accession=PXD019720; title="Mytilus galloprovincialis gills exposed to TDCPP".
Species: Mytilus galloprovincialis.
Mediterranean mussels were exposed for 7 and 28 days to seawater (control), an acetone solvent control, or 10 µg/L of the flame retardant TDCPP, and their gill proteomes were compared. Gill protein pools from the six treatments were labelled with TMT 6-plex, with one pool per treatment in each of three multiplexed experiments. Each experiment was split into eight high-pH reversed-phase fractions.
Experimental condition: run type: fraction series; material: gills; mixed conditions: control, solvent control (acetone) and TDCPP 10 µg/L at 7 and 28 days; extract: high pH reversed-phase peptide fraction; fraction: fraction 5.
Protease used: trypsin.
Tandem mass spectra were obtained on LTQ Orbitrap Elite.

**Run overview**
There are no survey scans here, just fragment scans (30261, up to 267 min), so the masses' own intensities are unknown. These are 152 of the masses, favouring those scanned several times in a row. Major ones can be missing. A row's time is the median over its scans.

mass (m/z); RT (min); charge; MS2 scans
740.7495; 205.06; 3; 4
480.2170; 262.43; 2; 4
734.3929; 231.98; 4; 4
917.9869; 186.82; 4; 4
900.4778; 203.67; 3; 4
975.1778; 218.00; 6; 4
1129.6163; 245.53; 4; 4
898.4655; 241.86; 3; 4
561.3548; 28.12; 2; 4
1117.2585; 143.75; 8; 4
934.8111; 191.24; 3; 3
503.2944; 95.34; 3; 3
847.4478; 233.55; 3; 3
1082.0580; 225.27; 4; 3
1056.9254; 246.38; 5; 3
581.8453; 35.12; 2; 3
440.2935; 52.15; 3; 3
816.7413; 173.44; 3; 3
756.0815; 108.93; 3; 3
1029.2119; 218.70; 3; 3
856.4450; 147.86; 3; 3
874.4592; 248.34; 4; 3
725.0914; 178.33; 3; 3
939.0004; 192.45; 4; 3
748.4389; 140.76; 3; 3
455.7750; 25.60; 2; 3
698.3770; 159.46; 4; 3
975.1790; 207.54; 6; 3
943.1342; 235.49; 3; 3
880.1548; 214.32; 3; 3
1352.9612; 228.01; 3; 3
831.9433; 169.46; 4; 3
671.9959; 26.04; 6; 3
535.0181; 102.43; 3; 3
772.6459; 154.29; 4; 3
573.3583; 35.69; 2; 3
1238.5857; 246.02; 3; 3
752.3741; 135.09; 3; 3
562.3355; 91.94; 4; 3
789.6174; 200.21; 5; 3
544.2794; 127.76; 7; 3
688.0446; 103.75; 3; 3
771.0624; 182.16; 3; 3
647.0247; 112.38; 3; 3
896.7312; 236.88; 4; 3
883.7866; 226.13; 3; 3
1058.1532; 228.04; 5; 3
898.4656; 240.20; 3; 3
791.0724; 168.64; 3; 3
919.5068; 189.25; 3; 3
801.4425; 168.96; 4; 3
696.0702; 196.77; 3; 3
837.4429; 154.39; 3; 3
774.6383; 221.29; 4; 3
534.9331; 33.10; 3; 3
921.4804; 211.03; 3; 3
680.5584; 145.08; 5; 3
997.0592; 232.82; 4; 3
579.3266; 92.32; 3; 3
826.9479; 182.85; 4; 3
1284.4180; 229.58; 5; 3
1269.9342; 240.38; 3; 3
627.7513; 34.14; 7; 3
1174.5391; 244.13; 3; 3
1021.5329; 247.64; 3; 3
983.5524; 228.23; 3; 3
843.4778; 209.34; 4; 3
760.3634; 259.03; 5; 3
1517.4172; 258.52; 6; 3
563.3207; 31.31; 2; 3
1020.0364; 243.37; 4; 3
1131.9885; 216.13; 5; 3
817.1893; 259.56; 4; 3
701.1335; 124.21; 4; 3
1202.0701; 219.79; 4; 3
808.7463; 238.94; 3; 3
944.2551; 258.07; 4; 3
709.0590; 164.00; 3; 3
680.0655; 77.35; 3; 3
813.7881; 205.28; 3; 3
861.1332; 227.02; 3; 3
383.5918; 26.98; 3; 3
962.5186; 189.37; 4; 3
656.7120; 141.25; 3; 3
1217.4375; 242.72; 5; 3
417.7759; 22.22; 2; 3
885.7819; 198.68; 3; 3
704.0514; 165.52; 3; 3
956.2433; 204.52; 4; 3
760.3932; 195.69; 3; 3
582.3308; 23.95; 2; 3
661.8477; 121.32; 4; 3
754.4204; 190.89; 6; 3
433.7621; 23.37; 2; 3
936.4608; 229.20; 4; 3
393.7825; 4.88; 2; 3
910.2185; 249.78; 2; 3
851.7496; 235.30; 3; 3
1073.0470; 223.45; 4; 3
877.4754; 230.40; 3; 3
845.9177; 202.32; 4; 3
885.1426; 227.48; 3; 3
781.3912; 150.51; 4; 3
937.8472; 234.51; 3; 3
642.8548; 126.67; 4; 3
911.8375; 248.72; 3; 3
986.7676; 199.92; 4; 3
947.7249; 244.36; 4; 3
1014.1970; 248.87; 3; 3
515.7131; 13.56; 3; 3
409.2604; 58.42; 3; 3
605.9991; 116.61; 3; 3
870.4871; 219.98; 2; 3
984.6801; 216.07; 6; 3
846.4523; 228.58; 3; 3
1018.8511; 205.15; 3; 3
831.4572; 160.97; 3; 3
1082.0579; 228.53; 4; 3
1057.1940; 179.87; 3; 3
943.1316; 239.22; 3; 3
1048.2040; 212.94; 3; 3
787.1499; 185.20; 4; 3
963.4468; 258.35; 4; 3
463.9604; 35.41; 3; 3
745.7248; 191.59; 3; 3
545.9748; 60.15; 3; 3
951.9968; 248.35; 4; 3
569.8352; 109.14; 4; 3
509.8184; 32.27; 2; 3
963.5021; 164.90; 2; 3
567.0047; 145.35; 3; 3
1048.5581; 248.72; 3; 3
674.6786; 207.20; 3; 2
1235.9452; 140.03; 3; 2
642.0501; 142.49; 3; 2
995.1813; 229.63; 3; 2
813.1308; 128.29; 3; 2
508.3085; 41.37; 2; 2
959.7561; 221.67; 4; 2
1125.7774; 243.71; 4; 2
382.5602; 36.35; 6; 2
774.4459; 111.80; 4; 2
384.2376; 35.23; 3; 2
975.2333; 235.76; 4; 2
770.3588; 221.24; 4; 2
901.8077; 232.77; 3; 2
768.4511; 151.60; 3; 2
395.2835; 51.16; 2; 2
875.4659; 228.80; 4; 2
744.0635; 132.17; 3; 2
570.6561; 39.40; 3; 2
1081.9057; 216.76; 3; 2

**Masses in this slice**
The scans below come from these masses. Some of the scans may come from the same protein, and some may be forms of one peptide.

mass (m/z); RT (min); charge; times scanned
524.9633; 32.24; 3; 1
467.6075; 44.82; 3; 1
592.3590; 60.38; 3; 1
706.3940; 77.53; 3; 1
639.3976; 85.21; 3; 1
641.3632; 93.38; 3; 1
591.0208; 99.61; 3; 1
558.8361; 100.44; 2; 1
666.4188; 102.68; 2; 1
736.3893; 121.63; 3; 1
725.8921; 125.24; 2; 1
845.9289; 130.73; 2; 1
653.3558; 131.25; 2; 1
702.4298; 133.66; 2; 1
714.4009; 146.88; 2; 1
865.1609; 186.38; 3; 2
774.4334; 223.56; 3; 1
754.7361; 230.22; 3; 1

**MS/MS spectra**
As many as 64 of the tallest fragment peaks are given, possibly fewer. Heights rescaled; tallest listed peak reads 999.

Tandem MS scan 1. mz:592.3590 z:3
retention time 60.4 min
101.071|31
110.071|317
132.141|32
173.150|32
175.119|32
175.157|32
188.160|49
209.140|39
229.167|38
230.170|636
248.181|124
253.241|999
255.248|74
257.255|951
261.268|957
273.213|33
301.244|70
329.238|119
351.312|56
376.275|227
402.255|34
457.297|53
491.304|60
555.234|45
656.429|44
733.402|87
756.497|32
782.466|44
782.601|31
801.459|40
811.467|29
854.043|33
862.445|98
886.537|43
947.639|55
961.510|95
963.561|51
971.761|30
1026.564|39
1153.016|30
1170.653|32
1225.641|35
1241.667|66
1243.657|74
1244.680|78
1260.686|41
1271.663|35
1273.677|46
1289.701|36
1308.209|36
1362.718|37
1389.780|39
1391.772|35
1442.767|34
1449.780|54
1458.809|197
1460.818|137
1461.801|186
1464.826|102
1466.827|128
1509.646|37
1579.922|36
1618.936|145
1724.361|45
Matched peaks: 101.071 (imm Q), 230.170 (cleaved tag), 301.244 (a1), 329.238 (b1), 376.275 (y1), 457.297 (b2), 491.304 (y2), 733.402 (y4), 862.445 (y5), 961.510 (y6)
Peptide: [TMT6plex]-VQK[TMT6plex]VENQDK[TMT6plex] (very likely)

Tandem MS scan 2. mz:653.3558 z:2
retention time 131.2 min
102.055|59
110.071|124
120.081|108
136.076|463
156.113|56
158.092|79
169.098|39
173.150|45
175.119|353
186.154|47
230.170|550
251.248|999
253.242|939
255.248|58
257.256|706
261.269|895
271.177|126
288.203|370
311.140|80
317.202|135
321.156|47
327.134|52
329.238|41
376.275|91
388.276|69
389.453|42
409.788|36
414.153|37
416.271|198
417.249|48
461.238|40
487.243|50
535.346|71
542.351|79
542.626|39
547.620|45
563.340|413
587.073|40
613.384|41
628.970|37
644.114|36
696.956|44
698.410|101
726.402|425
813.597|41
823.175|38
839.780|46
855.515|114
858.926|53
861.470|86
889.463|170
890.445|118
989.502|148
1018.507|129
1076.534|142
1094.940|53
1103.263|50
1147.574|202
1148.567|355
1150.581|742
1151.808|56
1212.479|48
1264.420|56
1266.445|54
Matched peaks: 102.055 (imm E), 120.081 (imm F), 136.076 (imm Y), 158.092 (y1-NH3), 175.119 (y1), 230.170 (cleaved tag), 271.177 (y2-NH3), 288.203 (y2), 317.202 (b1), 388.276 (a2), 416.271 (b2), 417.249 (y3), 535.346 (a3), 563.340 (b3), 698.410 (a4), 726.402 (b4), 861.470 (a5), 889.463 (b5), 890.445 (y6), 989.502 (y7), 1018.507 (b6)
Peptide: [TMT6plex]-SVFYYEIR (near certain)

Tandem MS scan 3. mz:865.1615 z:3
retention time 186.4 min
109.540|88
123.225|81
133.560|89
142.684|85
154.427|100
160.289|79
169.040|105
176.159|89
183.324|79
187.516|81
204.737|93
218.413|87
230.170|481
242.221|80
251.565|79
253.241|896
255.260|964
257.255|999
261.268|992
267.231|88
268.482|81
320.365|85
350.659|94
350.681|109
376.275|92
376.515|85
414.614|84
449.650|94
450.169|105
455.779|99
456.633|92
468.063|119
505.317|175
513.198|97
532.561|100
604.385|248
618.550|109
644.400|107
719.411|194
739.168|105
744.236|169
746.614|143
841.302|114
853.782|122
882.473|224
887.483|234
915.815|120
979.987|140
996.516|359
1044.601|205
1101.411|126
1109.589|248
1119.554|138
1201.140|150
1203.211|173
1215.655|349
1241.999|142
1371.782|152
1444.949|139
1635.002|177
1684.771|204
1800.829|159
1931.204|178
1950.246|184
Matched peaks: 230.170 (cleaved tag), 376.275 (y1), 505.317 (y2), 604.385 (y3), 719.411 (y4), 882.473 (y5), 996.516 (y6), 1044.601 (b5), 1109.589 (y7), 1371.782 (b8)
Peptide: [TMT6plex]-ENVK[TMT6plex]DVIDLINYDVEK[TMT6plex] (near certain)

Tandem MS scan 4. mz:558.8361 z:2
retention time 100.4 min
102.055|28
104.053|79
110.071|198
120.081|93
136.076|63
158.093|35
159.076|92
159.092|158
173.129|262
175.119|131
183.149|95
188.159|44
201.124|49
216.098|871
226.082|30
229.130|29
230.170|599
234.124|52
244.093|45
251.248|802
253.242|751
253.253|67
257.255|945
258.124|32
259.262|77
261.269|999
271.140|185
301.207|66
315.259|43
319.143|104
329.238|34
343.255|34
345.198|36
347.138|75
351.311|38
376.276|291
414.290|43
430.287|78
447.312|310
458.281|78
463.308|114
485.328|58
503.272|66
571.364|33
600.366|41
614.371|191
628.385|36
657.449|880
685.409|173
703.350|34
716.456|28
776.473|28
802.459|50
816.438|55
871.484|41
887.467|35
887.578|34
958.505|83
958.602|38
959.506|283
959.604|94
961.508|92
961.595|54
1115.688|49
Matched peaks: 104.053 (imm M), 159.076 (b2), 216.098 (b3), 230.170 (cleaved tag), 319.143 (a4), 347.138 (b4), 376.276 (y1), 430.287 (y2-NH3), 447.312 (y2), 657.449 (y4), 958.602 (y7)
Peptide: TGGMIPLAK[TMT6plex] (near certain)

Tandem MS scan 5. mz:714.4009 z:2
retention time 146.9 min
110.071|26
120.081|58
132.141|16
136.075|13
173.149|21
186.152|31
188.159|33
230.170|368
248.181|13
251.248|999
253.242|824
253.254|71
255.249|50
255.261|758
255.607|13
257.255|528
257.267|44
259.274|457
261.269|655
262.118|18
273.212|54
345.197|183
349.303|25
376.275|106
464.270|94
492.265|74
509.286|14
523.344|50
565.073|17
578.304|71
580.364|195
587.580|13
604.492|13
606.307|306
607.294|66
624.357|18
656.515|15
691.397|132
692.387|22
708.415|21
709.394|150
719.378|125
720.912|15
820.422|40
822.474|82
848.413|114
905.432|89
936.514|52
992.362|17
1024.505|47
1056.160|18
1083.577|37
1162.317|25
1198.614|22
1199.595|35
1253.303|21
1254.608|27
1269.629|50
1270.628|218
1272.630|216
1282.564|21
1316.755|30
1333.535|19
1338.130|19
Matched peaks: 120.081 (imm F), 230.170 (cleaved tag), 345.197 (b1), 376.275 (y1), 464.270 (a2), 492.265 (b2), 523.344 (y2), 580.364 (y3), 606.307 (b3), 691.397 (y4-H2O), 692.387 (y4-NH3)
Peptide: [TMT6plex]-DFNIEGFK[TMT6plex] (near certain)

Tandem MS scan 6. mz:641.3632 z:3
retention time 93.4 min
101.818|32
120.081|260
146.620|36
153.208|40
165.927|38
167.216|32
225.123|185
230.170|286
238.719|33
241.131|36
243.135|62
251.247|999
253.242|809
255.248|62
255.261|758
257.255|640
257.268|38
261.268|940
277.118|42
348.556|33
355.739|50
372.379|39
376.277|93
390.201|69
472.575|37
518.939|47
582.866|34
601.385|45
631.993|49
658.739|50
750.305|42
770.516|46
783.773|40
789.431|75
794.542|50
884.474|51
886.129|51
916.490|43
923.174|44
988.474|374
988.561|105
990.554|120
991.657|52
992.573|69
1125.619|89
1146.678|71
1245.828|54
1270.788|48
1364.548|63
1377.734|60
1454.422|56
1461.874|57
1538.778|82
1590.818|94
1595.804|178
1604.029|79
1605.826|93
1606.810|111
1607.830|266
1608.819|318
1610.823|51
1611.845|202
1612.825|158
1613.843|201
Matched peaks: 120.081 (imm F), 225.123 (b2-H2O), 230.170 (cleaved tag), 243.135 (b2), 376.277 (y1), 390.201 (b3), 988.474 (b8), 1146.678 (y6)
Peptide: [Acetyl]-SLFETRPDNSK[TMT6plex]K[TMT6plex] (very likely)

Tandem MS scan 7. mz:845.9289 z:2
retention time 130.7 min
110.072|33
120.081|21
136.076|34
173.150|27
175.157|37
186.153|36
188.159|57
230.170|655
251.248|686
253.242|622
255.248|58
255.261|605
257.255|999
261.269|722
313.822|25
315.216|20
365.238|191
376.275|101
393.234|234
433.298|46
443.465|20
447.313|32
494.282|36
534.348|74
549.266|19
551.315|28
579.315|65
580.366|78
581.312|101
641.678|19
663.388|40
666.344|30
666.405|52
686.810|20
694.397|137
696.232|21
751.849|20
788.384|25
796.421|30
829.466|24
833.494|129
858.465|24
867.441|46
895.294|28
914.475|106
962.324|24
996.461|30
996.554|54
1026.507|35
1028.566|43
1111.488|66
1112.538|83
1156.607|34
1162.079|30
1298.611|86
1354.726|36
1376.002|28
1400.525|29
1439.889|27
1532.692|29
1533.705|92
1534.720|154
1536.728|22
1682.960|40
Matched peaks: 120.081 (imm F), 136.076 (imm Y), 230.170 (cleaved tag), 365.238 (a1), 376.275 (y1), 393.234 (b1), 433.298 (y2), 551.315 (a2), 579.315 (b2), 580.366 (y3), 666.344 (b3), 867.441 (y6), 996.461 (b7), 1111.488 (b8), 1112.538 (y9), 1298.611 (y10)
Peptide: [TMT6plex]-YWSGTGDDFGK[TMT6plex] (near certain)

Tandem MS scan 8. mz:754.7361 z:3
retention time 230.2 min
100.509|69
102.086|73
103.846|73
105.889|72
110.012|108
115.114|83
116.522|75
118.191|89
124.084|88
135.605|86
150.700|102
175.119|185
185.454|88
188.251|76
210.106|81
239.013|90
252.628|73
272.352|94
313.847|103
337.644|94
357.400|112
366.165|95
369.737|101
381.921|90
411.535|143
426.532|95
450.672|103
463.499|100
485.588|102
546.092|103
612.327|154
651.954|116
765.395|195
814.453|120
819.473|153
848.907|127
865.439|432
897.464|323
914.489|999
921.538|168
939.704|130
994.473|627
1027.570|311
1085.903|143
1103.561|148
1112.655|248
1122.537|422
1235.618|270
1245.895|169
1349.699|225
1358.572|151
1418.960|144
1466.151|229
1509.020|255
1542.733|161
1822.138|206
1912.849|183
Matched peaks: 175.119 (y1), 252.628 (y4-H2O^2), 612.327 (b3-NH3), 865.439 (y7), 897.464 (b6-NH3), 914.489 (b6), 994.473 (y8), 1027.570 (b7), 1122.537 (y9), 1235.618 (y10)
Peptide: [TMT6plex]-RENIGDLIQETLEAFER (very likely)

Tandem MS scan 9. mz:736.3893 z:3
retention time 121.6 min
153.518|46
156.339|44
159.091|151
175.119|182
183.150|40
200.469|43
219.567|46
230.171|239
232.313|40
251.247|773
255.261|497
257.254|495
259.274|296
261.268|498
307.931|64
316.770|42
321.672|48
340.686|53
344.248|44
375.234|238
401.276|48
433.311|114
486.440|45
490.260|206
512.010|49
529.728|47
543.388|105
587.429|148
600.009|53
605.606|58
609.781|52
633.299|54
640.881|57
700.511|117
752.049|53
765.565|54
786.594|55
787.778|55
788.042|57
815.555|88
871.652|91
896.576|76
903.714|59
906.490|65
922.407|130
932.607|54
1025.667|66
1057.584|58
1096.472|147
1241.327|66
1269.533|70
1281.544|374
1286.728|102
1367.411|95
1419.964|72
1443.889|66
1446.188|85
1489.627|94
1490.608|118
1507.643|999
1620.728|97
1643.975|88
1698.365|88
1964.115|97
Matched peaks: 159.091 (imm W), 175.119 (y1), 230.171 (cleaved tag), 375.234 (y3), 490.260 (y4), 587.429 (b1), 700.511 (b2), 922.407 (y7), 1096.472 (y9), 1281.544 (y11), 1489.627 (y13-H2O), 1490.608 (y13-NH3), 1507.643 (y13), 1620.728 (y14)
Peptide: [TMT6plex]-K[TMT6plex]IPEANSSWMDDSIR (near certain)

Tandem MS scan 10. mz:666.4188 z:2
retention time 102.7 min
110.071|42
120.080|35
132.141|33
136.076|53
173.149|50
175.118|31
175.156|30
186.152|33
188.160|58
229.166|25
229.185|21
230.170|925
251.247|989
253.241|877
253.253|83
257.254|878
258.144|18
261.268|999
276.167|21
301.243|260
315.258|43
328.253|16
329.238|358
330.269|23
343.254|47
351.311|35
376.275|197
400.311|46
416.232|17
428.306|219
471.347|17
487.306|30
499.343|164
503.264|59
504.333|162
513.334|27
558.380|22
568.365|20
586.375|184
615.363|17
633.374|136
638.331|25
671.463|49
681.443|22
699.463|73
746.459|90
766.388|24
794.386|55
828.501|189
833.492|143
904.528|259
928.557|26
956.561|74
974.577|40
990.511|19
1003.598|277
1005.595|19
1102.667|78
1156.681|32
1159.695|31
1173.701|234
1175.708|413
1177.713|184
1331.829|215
Matched peaks: 230.170 (cleaved tag), 258.144 (internal VAS), 301.243 (a1), 329.238 (b1), 376.275 (y1), 400.311 (a2), 428.306 (b2), 471.347 (a3), 487.306 (y2-NH3), 499.343 (b3), 504.333 (y2), 558.380 (a4), 568.365 (b4-H2O), 586.375 (b4), 615.363 (y3-H2O), 633.374 (y3), 671.463 (a5), 681.443 (b5-H2O), 699.463 (b5), 746.459 (y4), 828.501 (b6), 833.492 (y5), 904.528 (y6), 956.561 (b7), 1003.598 (y7), 1331.829 (prec)
Peptide: [TMT6plex]-VVASLEQK[TMT6plex] (near certain)

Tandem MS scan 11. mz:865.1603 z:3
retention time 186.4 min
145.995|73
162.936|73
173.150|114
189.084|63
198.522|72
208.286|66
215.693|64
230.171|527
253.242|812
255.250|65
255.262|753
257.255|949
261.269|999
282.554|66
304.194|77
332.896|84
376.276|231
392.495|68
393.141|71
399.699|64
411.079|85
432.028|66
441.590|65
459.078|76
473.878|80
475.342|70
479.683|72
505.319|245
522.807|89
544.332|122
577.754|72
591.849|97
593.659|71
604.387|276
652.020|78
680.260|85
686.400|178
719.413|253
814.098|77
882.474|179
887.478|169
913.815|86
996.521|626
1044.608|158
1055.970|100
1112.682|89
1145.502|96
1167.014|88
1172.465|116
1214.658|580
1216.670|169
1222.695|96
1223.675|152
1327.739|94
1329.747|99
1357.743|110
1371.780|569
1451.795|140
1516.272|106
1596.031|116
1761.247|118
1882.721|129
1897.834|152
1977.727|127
Same precursor as scan 3 and at about the same time. Recurring here: that scan's b5, b8, y1, y2, y3, y4, y5 and y6.
Matched peaks: 230.171 (cleaved tag), 376.276 (y1), 393.141 (internal NYD), 505.319 (y2), 522.807 (b5^2), 544.332 (a3), 604.387 (y3), 686.400 (b8^2), 719.413 (y4), 882.474 (y5), 996.521 (y6), 1044.608 (b5), 1222.695 (y8), 1371.780 (b8)
Peptide: [TMT6plex]-ENVK[TMT6plex]DVIDLINYDVEK[TMT6plex] (near certain)

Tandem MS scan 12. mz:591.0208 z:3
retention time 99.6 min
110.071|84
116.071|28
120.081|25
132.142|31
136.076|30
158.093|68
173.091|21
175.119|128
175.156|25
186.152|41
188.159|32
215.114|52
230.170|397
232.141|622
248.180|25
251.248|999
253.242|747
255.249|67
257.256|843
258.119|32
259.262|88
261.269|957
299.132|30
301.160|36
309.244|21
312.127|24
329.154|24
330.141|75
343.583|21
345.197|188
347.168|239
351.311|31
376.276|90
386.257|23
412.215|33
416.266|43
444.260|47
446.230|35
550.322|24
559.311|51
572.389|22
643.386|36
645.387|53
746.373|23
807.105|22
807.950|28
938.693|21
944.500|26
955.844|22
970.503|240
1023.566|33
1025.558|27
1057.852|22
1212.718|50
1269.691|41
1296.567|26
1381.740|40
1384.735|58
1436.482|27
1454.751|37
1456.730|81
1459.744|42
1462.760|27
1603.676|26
Matched peaks: 158.093 (y1-NH3), 175.119 (y1), 215.114 (y2-NH3), 232.141 (y2), 299.132 (internal PSN), 329.154 (y3-H2O), 330.141 (y3-NH3), 345.197 (b1), 347.168 (y3), 412.215 (internal PSNI), 416.266 (a2), 444.260 (b2), 446.230 (y4), 550.322 (b6^2), 559.311 (y5), 970.503 (y9), 1212.718 (b7)
Peptide: [TMT6plex]-DVK[TMT6plex]PSNILVN[Deamidated]GR (near certain)

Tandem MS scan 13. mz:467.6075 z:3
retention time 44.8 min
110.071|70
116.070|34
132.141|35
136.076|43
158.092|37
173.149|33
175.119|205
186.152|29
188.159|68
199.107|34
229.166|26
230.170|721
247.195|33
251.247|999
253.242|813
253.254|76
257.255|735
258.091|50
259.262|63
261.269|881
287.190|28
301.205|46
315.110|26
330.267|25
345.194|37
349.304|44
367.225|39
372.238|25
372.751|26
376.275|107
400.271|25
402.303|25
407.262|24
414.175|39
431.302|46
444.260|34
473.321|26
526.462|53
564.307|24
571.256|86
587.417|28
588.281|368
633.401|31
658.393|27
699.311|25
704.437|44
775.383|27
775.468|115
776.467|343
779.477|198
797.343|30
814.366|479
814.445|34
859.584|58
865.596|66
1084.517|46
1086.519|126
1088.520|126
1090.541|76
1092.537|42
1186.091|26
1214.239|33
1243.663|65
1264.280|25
Matched peaks: 158.092 (y1-NH3), 175.119 (y1), 407.262 (b3^2), 564.307 (b6^2), 571.256 (y5-NH3), 587.417 (b1), 588.281 (y5), 699.311 (y6-H2O), 797.343 (y7-NH3), 814.366 (y7)
Peptide: [TMT6plex]-K[TMT6plex]PEPC[Carbamidomethyl]GVR (very likely)

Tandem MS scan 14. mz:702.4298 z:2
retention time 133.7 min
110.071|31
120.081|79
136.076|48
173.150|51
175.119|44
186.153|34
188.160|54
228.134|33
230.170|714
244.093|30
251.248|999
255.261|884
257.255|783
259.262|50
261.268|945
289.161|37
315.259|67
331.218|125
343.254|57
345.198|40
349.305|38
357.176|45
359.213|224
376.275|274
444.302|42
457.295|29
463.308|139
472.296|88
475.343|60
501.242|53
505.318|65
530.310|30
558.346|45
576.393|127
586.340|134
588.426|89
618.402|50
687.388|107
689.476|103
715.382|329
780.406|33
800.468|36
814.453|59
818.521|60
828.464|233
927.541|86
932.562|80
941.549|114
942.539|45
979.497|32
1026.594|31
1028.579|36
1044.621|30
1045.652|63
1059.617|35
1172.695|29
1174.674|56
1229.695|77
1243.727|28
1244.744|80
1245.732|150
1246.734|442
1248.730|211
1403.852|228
Matched peaks: 230.170 (cleaved tag), 331.218 (a1), 357.176 (internal LNE), 359.213 (b1), 376.275 (y1), 444.302 (a2), 463.308 (y2), 472.296 (b2), 558.346 (a3), 576.393 (y3), 586.340 (b3), 687.388 (a4), 689.476 (y4), 715.382 (b4), 800.468 (a5), 818.521 (y5), 828.464 (b5), 932.562 (y6), 941.549 (b6), 1028.579 (b7), 1045.652 (y7), 1403.852 (prec)
Peptide: [TMT6plex]-ELNEILSK[TMT6plex] (near certain)

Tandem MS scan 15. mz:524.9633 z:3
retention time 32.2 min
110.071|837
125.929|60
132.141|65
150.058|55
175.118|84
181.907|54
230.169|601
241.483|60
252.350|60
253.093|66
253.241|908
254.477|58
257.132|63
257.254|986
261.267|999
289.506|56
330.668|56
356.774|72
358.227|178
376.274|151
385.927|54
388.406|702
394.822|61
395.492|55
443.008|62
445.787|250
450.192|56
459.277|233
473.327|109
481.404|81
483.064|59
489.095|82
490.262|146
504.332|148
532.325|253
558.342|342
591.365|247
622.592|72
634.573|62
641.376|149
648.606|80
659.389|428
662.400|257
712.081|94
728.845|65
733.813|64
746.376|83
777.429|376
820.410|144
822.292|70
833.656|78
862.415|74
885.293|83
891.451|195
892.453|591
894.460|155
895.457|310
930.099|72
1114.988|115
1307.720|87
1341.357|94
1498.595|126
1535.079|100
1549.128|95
Matched peaks: 110.071 (imm H), 230.169 (cleaved tag), 358.227 (b1), 376.274 (y1), 459.277 (b2), 504.332 (y2), 558.342 (b3), 591.365 (y3), 641.376 (b4-H2O), 659.389 (b4), 662.400 (y4), 777.429 (y5)
Peptide: [TMT6plex]-QTVTHDASQK[TMT6plex] (near certain)

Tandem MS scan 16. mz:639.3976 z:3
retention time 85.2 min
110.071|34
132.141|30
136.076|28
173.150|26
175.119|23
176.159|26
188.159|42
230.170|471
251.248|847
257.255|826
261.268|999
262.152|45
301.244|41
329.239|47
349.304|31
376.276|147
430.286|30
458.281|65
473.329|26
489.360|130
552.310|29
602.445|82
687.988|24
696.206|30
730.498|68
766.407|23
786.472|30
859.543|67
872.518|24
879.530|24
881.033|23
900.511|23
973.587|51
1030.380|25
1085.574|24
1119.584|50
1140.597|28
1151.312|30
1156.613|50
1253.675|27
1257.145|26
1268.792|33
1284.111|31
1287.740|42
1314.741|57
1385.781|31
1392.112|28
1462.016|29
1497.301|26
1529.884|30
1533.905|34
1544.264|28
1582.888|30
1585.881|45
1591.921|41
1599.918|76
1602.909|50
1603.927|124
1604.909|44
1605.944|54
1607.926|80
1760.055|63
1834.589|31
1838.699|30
Matched peaks: 230.170 (cleaved tag), 301.244 (a1), 329.239 (b1), 376.276 (y1), 430.286 (a2), 458.281 (b2), 489.360 (y2), 602.445 (y3), 730.498 (y4), 859.543 (y5), 973.587 (y6), 1314.741 (b7)
Peptide: [TMT6plex]-VEK[TMT6plex]QNEQILK[TMT6plex] (very likely)

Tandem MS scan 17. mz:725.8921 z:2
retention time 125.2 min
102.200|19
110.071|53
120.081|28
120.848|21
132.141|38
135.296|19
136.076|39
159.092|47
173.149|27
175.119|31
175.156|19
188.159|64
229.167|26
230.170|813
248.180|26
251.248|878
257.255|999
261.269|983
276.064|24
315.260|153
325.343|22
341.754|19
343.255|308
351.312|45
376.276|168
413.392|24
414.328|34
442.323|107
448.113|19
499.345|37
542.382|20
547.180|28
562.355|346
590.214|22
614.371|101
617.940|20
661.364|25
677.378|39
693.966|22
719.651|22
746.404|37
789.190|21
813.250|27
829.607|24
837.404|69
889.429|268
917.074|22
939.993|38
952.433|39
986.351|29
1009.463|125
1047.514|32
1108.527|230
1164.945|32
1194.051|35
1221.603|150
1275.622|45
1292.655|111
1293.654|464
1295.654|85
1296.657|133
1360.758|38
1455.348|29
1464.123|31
Matched peaks: 159.092 (imm W), 230.170 (cleaved tag), 315.260 (a1), 343.255 (b1), 376.276 (y1), 414.328 (a2), 442.323 (b2), 448.113 (internal GDC[Carbamidomethyl]D), 499.345 (b3), 562.355 (y2), 614.371 (b4), 677.378 (y3), 889.429 (b6), 952.433 (y5), 1009.463 (y6), 1108.527 (y7)
Peptide: [TMT6plex]-LVGDC[Carbamidomethyl]DWK[TMT6plex] (near certain)

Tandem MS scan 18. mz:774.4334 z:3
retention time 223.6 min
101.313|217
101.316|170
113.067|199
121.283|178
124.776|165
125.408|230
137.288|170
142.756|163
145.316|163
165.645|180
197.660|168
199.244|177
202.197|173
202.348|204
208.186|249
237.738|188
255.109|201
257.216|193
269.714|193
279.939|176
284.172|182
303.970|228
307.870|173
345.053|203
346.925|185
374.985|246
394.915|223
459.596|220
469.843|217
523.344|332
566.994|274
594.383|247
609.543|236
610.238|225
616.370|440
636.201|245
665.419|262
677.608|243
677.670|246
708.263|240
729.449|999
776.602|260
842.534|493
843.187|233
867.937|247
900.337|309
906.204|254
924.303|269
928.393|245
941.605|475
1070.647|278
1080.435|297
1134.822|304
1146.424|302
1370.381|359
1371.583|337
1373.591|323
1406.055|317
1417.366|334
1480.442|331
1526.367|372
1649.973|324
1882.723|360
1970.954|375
Matched peaks: 523.344 (y2), 594.383 (y3), 616.370 (b3), 665.419 (y4), 729.449 (b4), 842.534 (b5), 941.605 (b6), 1070.647 (b7)
Peptide: [TMT6plex]-LLC[Carbamidomethyl]IIVENEEDVAAFK[TMT6plex] (near certain)

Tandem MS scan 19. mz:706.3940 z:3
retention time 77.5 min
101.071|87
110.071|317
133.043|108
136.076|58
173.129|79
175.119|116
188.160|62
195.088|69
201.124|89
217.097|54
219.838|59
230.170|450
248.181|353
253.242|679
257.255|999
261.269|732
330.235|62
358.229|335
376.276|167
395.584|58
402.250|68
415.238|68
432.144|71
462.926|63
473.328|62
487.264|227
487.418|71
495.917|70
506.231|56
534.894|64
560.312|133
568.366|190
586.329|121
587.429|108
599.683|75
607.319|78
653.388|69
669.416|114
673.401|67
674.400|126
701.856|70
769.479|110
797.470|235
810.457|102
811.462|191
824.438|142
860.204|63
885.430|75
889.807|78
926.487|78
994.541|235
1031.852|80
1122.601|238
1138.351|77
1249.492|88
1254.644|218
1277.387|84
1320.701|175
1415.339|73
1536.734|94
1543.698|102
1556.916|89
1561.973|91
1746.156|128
Matched peaks: 101.071 (imm Q), 110.071 (imm H), 175.119 (y1), 230.170 (cleaved tag), 330.235 (a1), 358.229 (b1), 487.264 (y4), 568.366 (b3), 586.329 (y5), 669.416 (b4), 769.479 (a5), 797.470 (b5), 824.438 (y7), 994.541 (y9), 1122.601 (y10), 1320.701 (y12)
Peptide: [TMT6plex]-QPITQPTQGITHVPQSR (near certain)

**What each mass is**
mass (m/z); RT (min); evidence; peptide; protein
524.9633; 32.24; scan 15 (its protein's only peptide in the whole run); [TMT6plex]-QTVTHDASQK[TMT6plex]; PDZ domain-containing protein (A0A8B6EFB2) (rests on one peptide)
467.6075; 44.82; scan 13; [TMT6plex]-K[TMT6plex]PEPC[Carbamidomethyl]GVR; Sperm-associated antigen 8 (A0A8B6HUQ2)
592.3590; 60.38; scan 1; [TMT6plex]-VQK[TMT6plex]VENQDK[TMT6plex]; Protein phosphatase inhibitor 2 (A0A8B6HFA5)
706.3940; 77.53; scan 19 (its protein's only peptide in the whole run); [TMT6plex]-QPITQPTQGITHVPQSR; Protein daughter of sevenless (A0A8B6FMM4) (rests on one peptide)
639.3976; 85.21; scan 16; [TMT6plex]-VEK[TMT6plex]QNEQILK[TMT6plex]; Transporter (A0A8B6D558)
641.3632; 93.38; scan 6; [Acetyl]-SLFETRPDNSK[TMT6plex]K[TMT6plex]; Uncharacterized protein (A0A8B6ES13)
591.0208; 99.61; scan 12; [TMT6plex]-DVK[TMT6plex]PSNILVN[Deamidated]GR; mitogen-activated protein kinase kinase (A0A8B6CWY2)
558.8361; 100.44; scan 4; TGGMIPLAK[TMT6plex]; MgC1q5
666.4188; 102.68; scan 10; [TMT6plex]-VVASLEQK[TMT6plex]; 14-3-3 protein gamma/eta (A0A8B6CDR3)
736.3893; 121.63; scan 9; [TMT6plex]-K[TMT6plex]IPEANSSWMDDSIR; Acetyltransferase component of pyruvate dehydrogenase complex (A0A8B6D7A5)
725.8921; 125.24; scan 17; [TMT6plex]-LVGDC[Carbamidomethyl]DWK[TMT6plex]; Retinal-binding protein (A0A8B6G2I6)
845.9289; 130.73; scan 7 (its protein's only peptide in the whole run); [TMT6plex]-YWSGTGDDFGK[TMT6plex]; Glycoside hydrolase family 5 domain-containing protein (A0A8B6EGW6) (rests on one peptide)
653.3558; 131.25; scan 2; [TMT6plex]-SVFYYEIR; 14-3-3 protein gamma/eta (A0A8B6CDR3)
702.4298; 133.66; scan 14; [TMT6plex]-ELNEILSK[TMT6plex]; Acetyltransferase component of pyruvate dehydrogenase complex (A0A8B6D7A5)
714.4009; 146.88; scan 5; [TMT6plex]-DFNIEGFK[TMT6plex]; Sperm-associated antigen 8 (A0A8B6HUQ2)
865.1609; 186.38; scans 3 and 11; [TMT6plex]-ENVK[TMT6plex]DVIDLINYDVEK[TMT6plex]; Retinal-binding protein (A0A8B6G2I6)
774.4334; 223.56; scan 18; [TMT6plex]-LLC[Carbamidomethyl]IIVENEEDVAAFK[TMT6plex]; Acetyltransferase component of pyruvate dehydrogenase complex (A0A8B6D7A5)
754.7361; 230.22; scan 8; [TMT6plex]-RENIGDLIQETLEAFER; Uncharacterized protein (A0A8B6ES13)

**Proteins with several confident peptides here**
- Scans 2 and 10: 2 peptides of 14-3-3 protein gamma/eta (MGAL_10B084759, A0A8B6CDR3). These scans cover residues 63-70 and 180-187 of its 250 residues.
- Scans 3, 11 and 17: 2 peptides of Retinal-binding protein (MGAL_10B058381, A0A8B6G2I6). These scans cover residues 30-45 and 397-404 of its 415 residues.
- Scans 5 and 13: 2 peptides of Sperm-associated antigen 8 (MGAL_10B089814, A0A8B6HUQ2). These scans cover residues 78-85 and 128-135 of its 204 residues.
- Scans 6 and 8: 2 peptides of Uncharacterized protein (MGAL_10B018108, A0A8B6ES13). These scans cover residues 2-13 and 213-229 of its 252 residues.
- Scans 9, 14 and 18: 3 peptides of Acetyltransferase component of pyruvate dehydrogenase complex (MGAL_10B087080, A0A8B6D7A5). These scans cover residues 138-153, 314-321 and 342-356 of its 501 residues.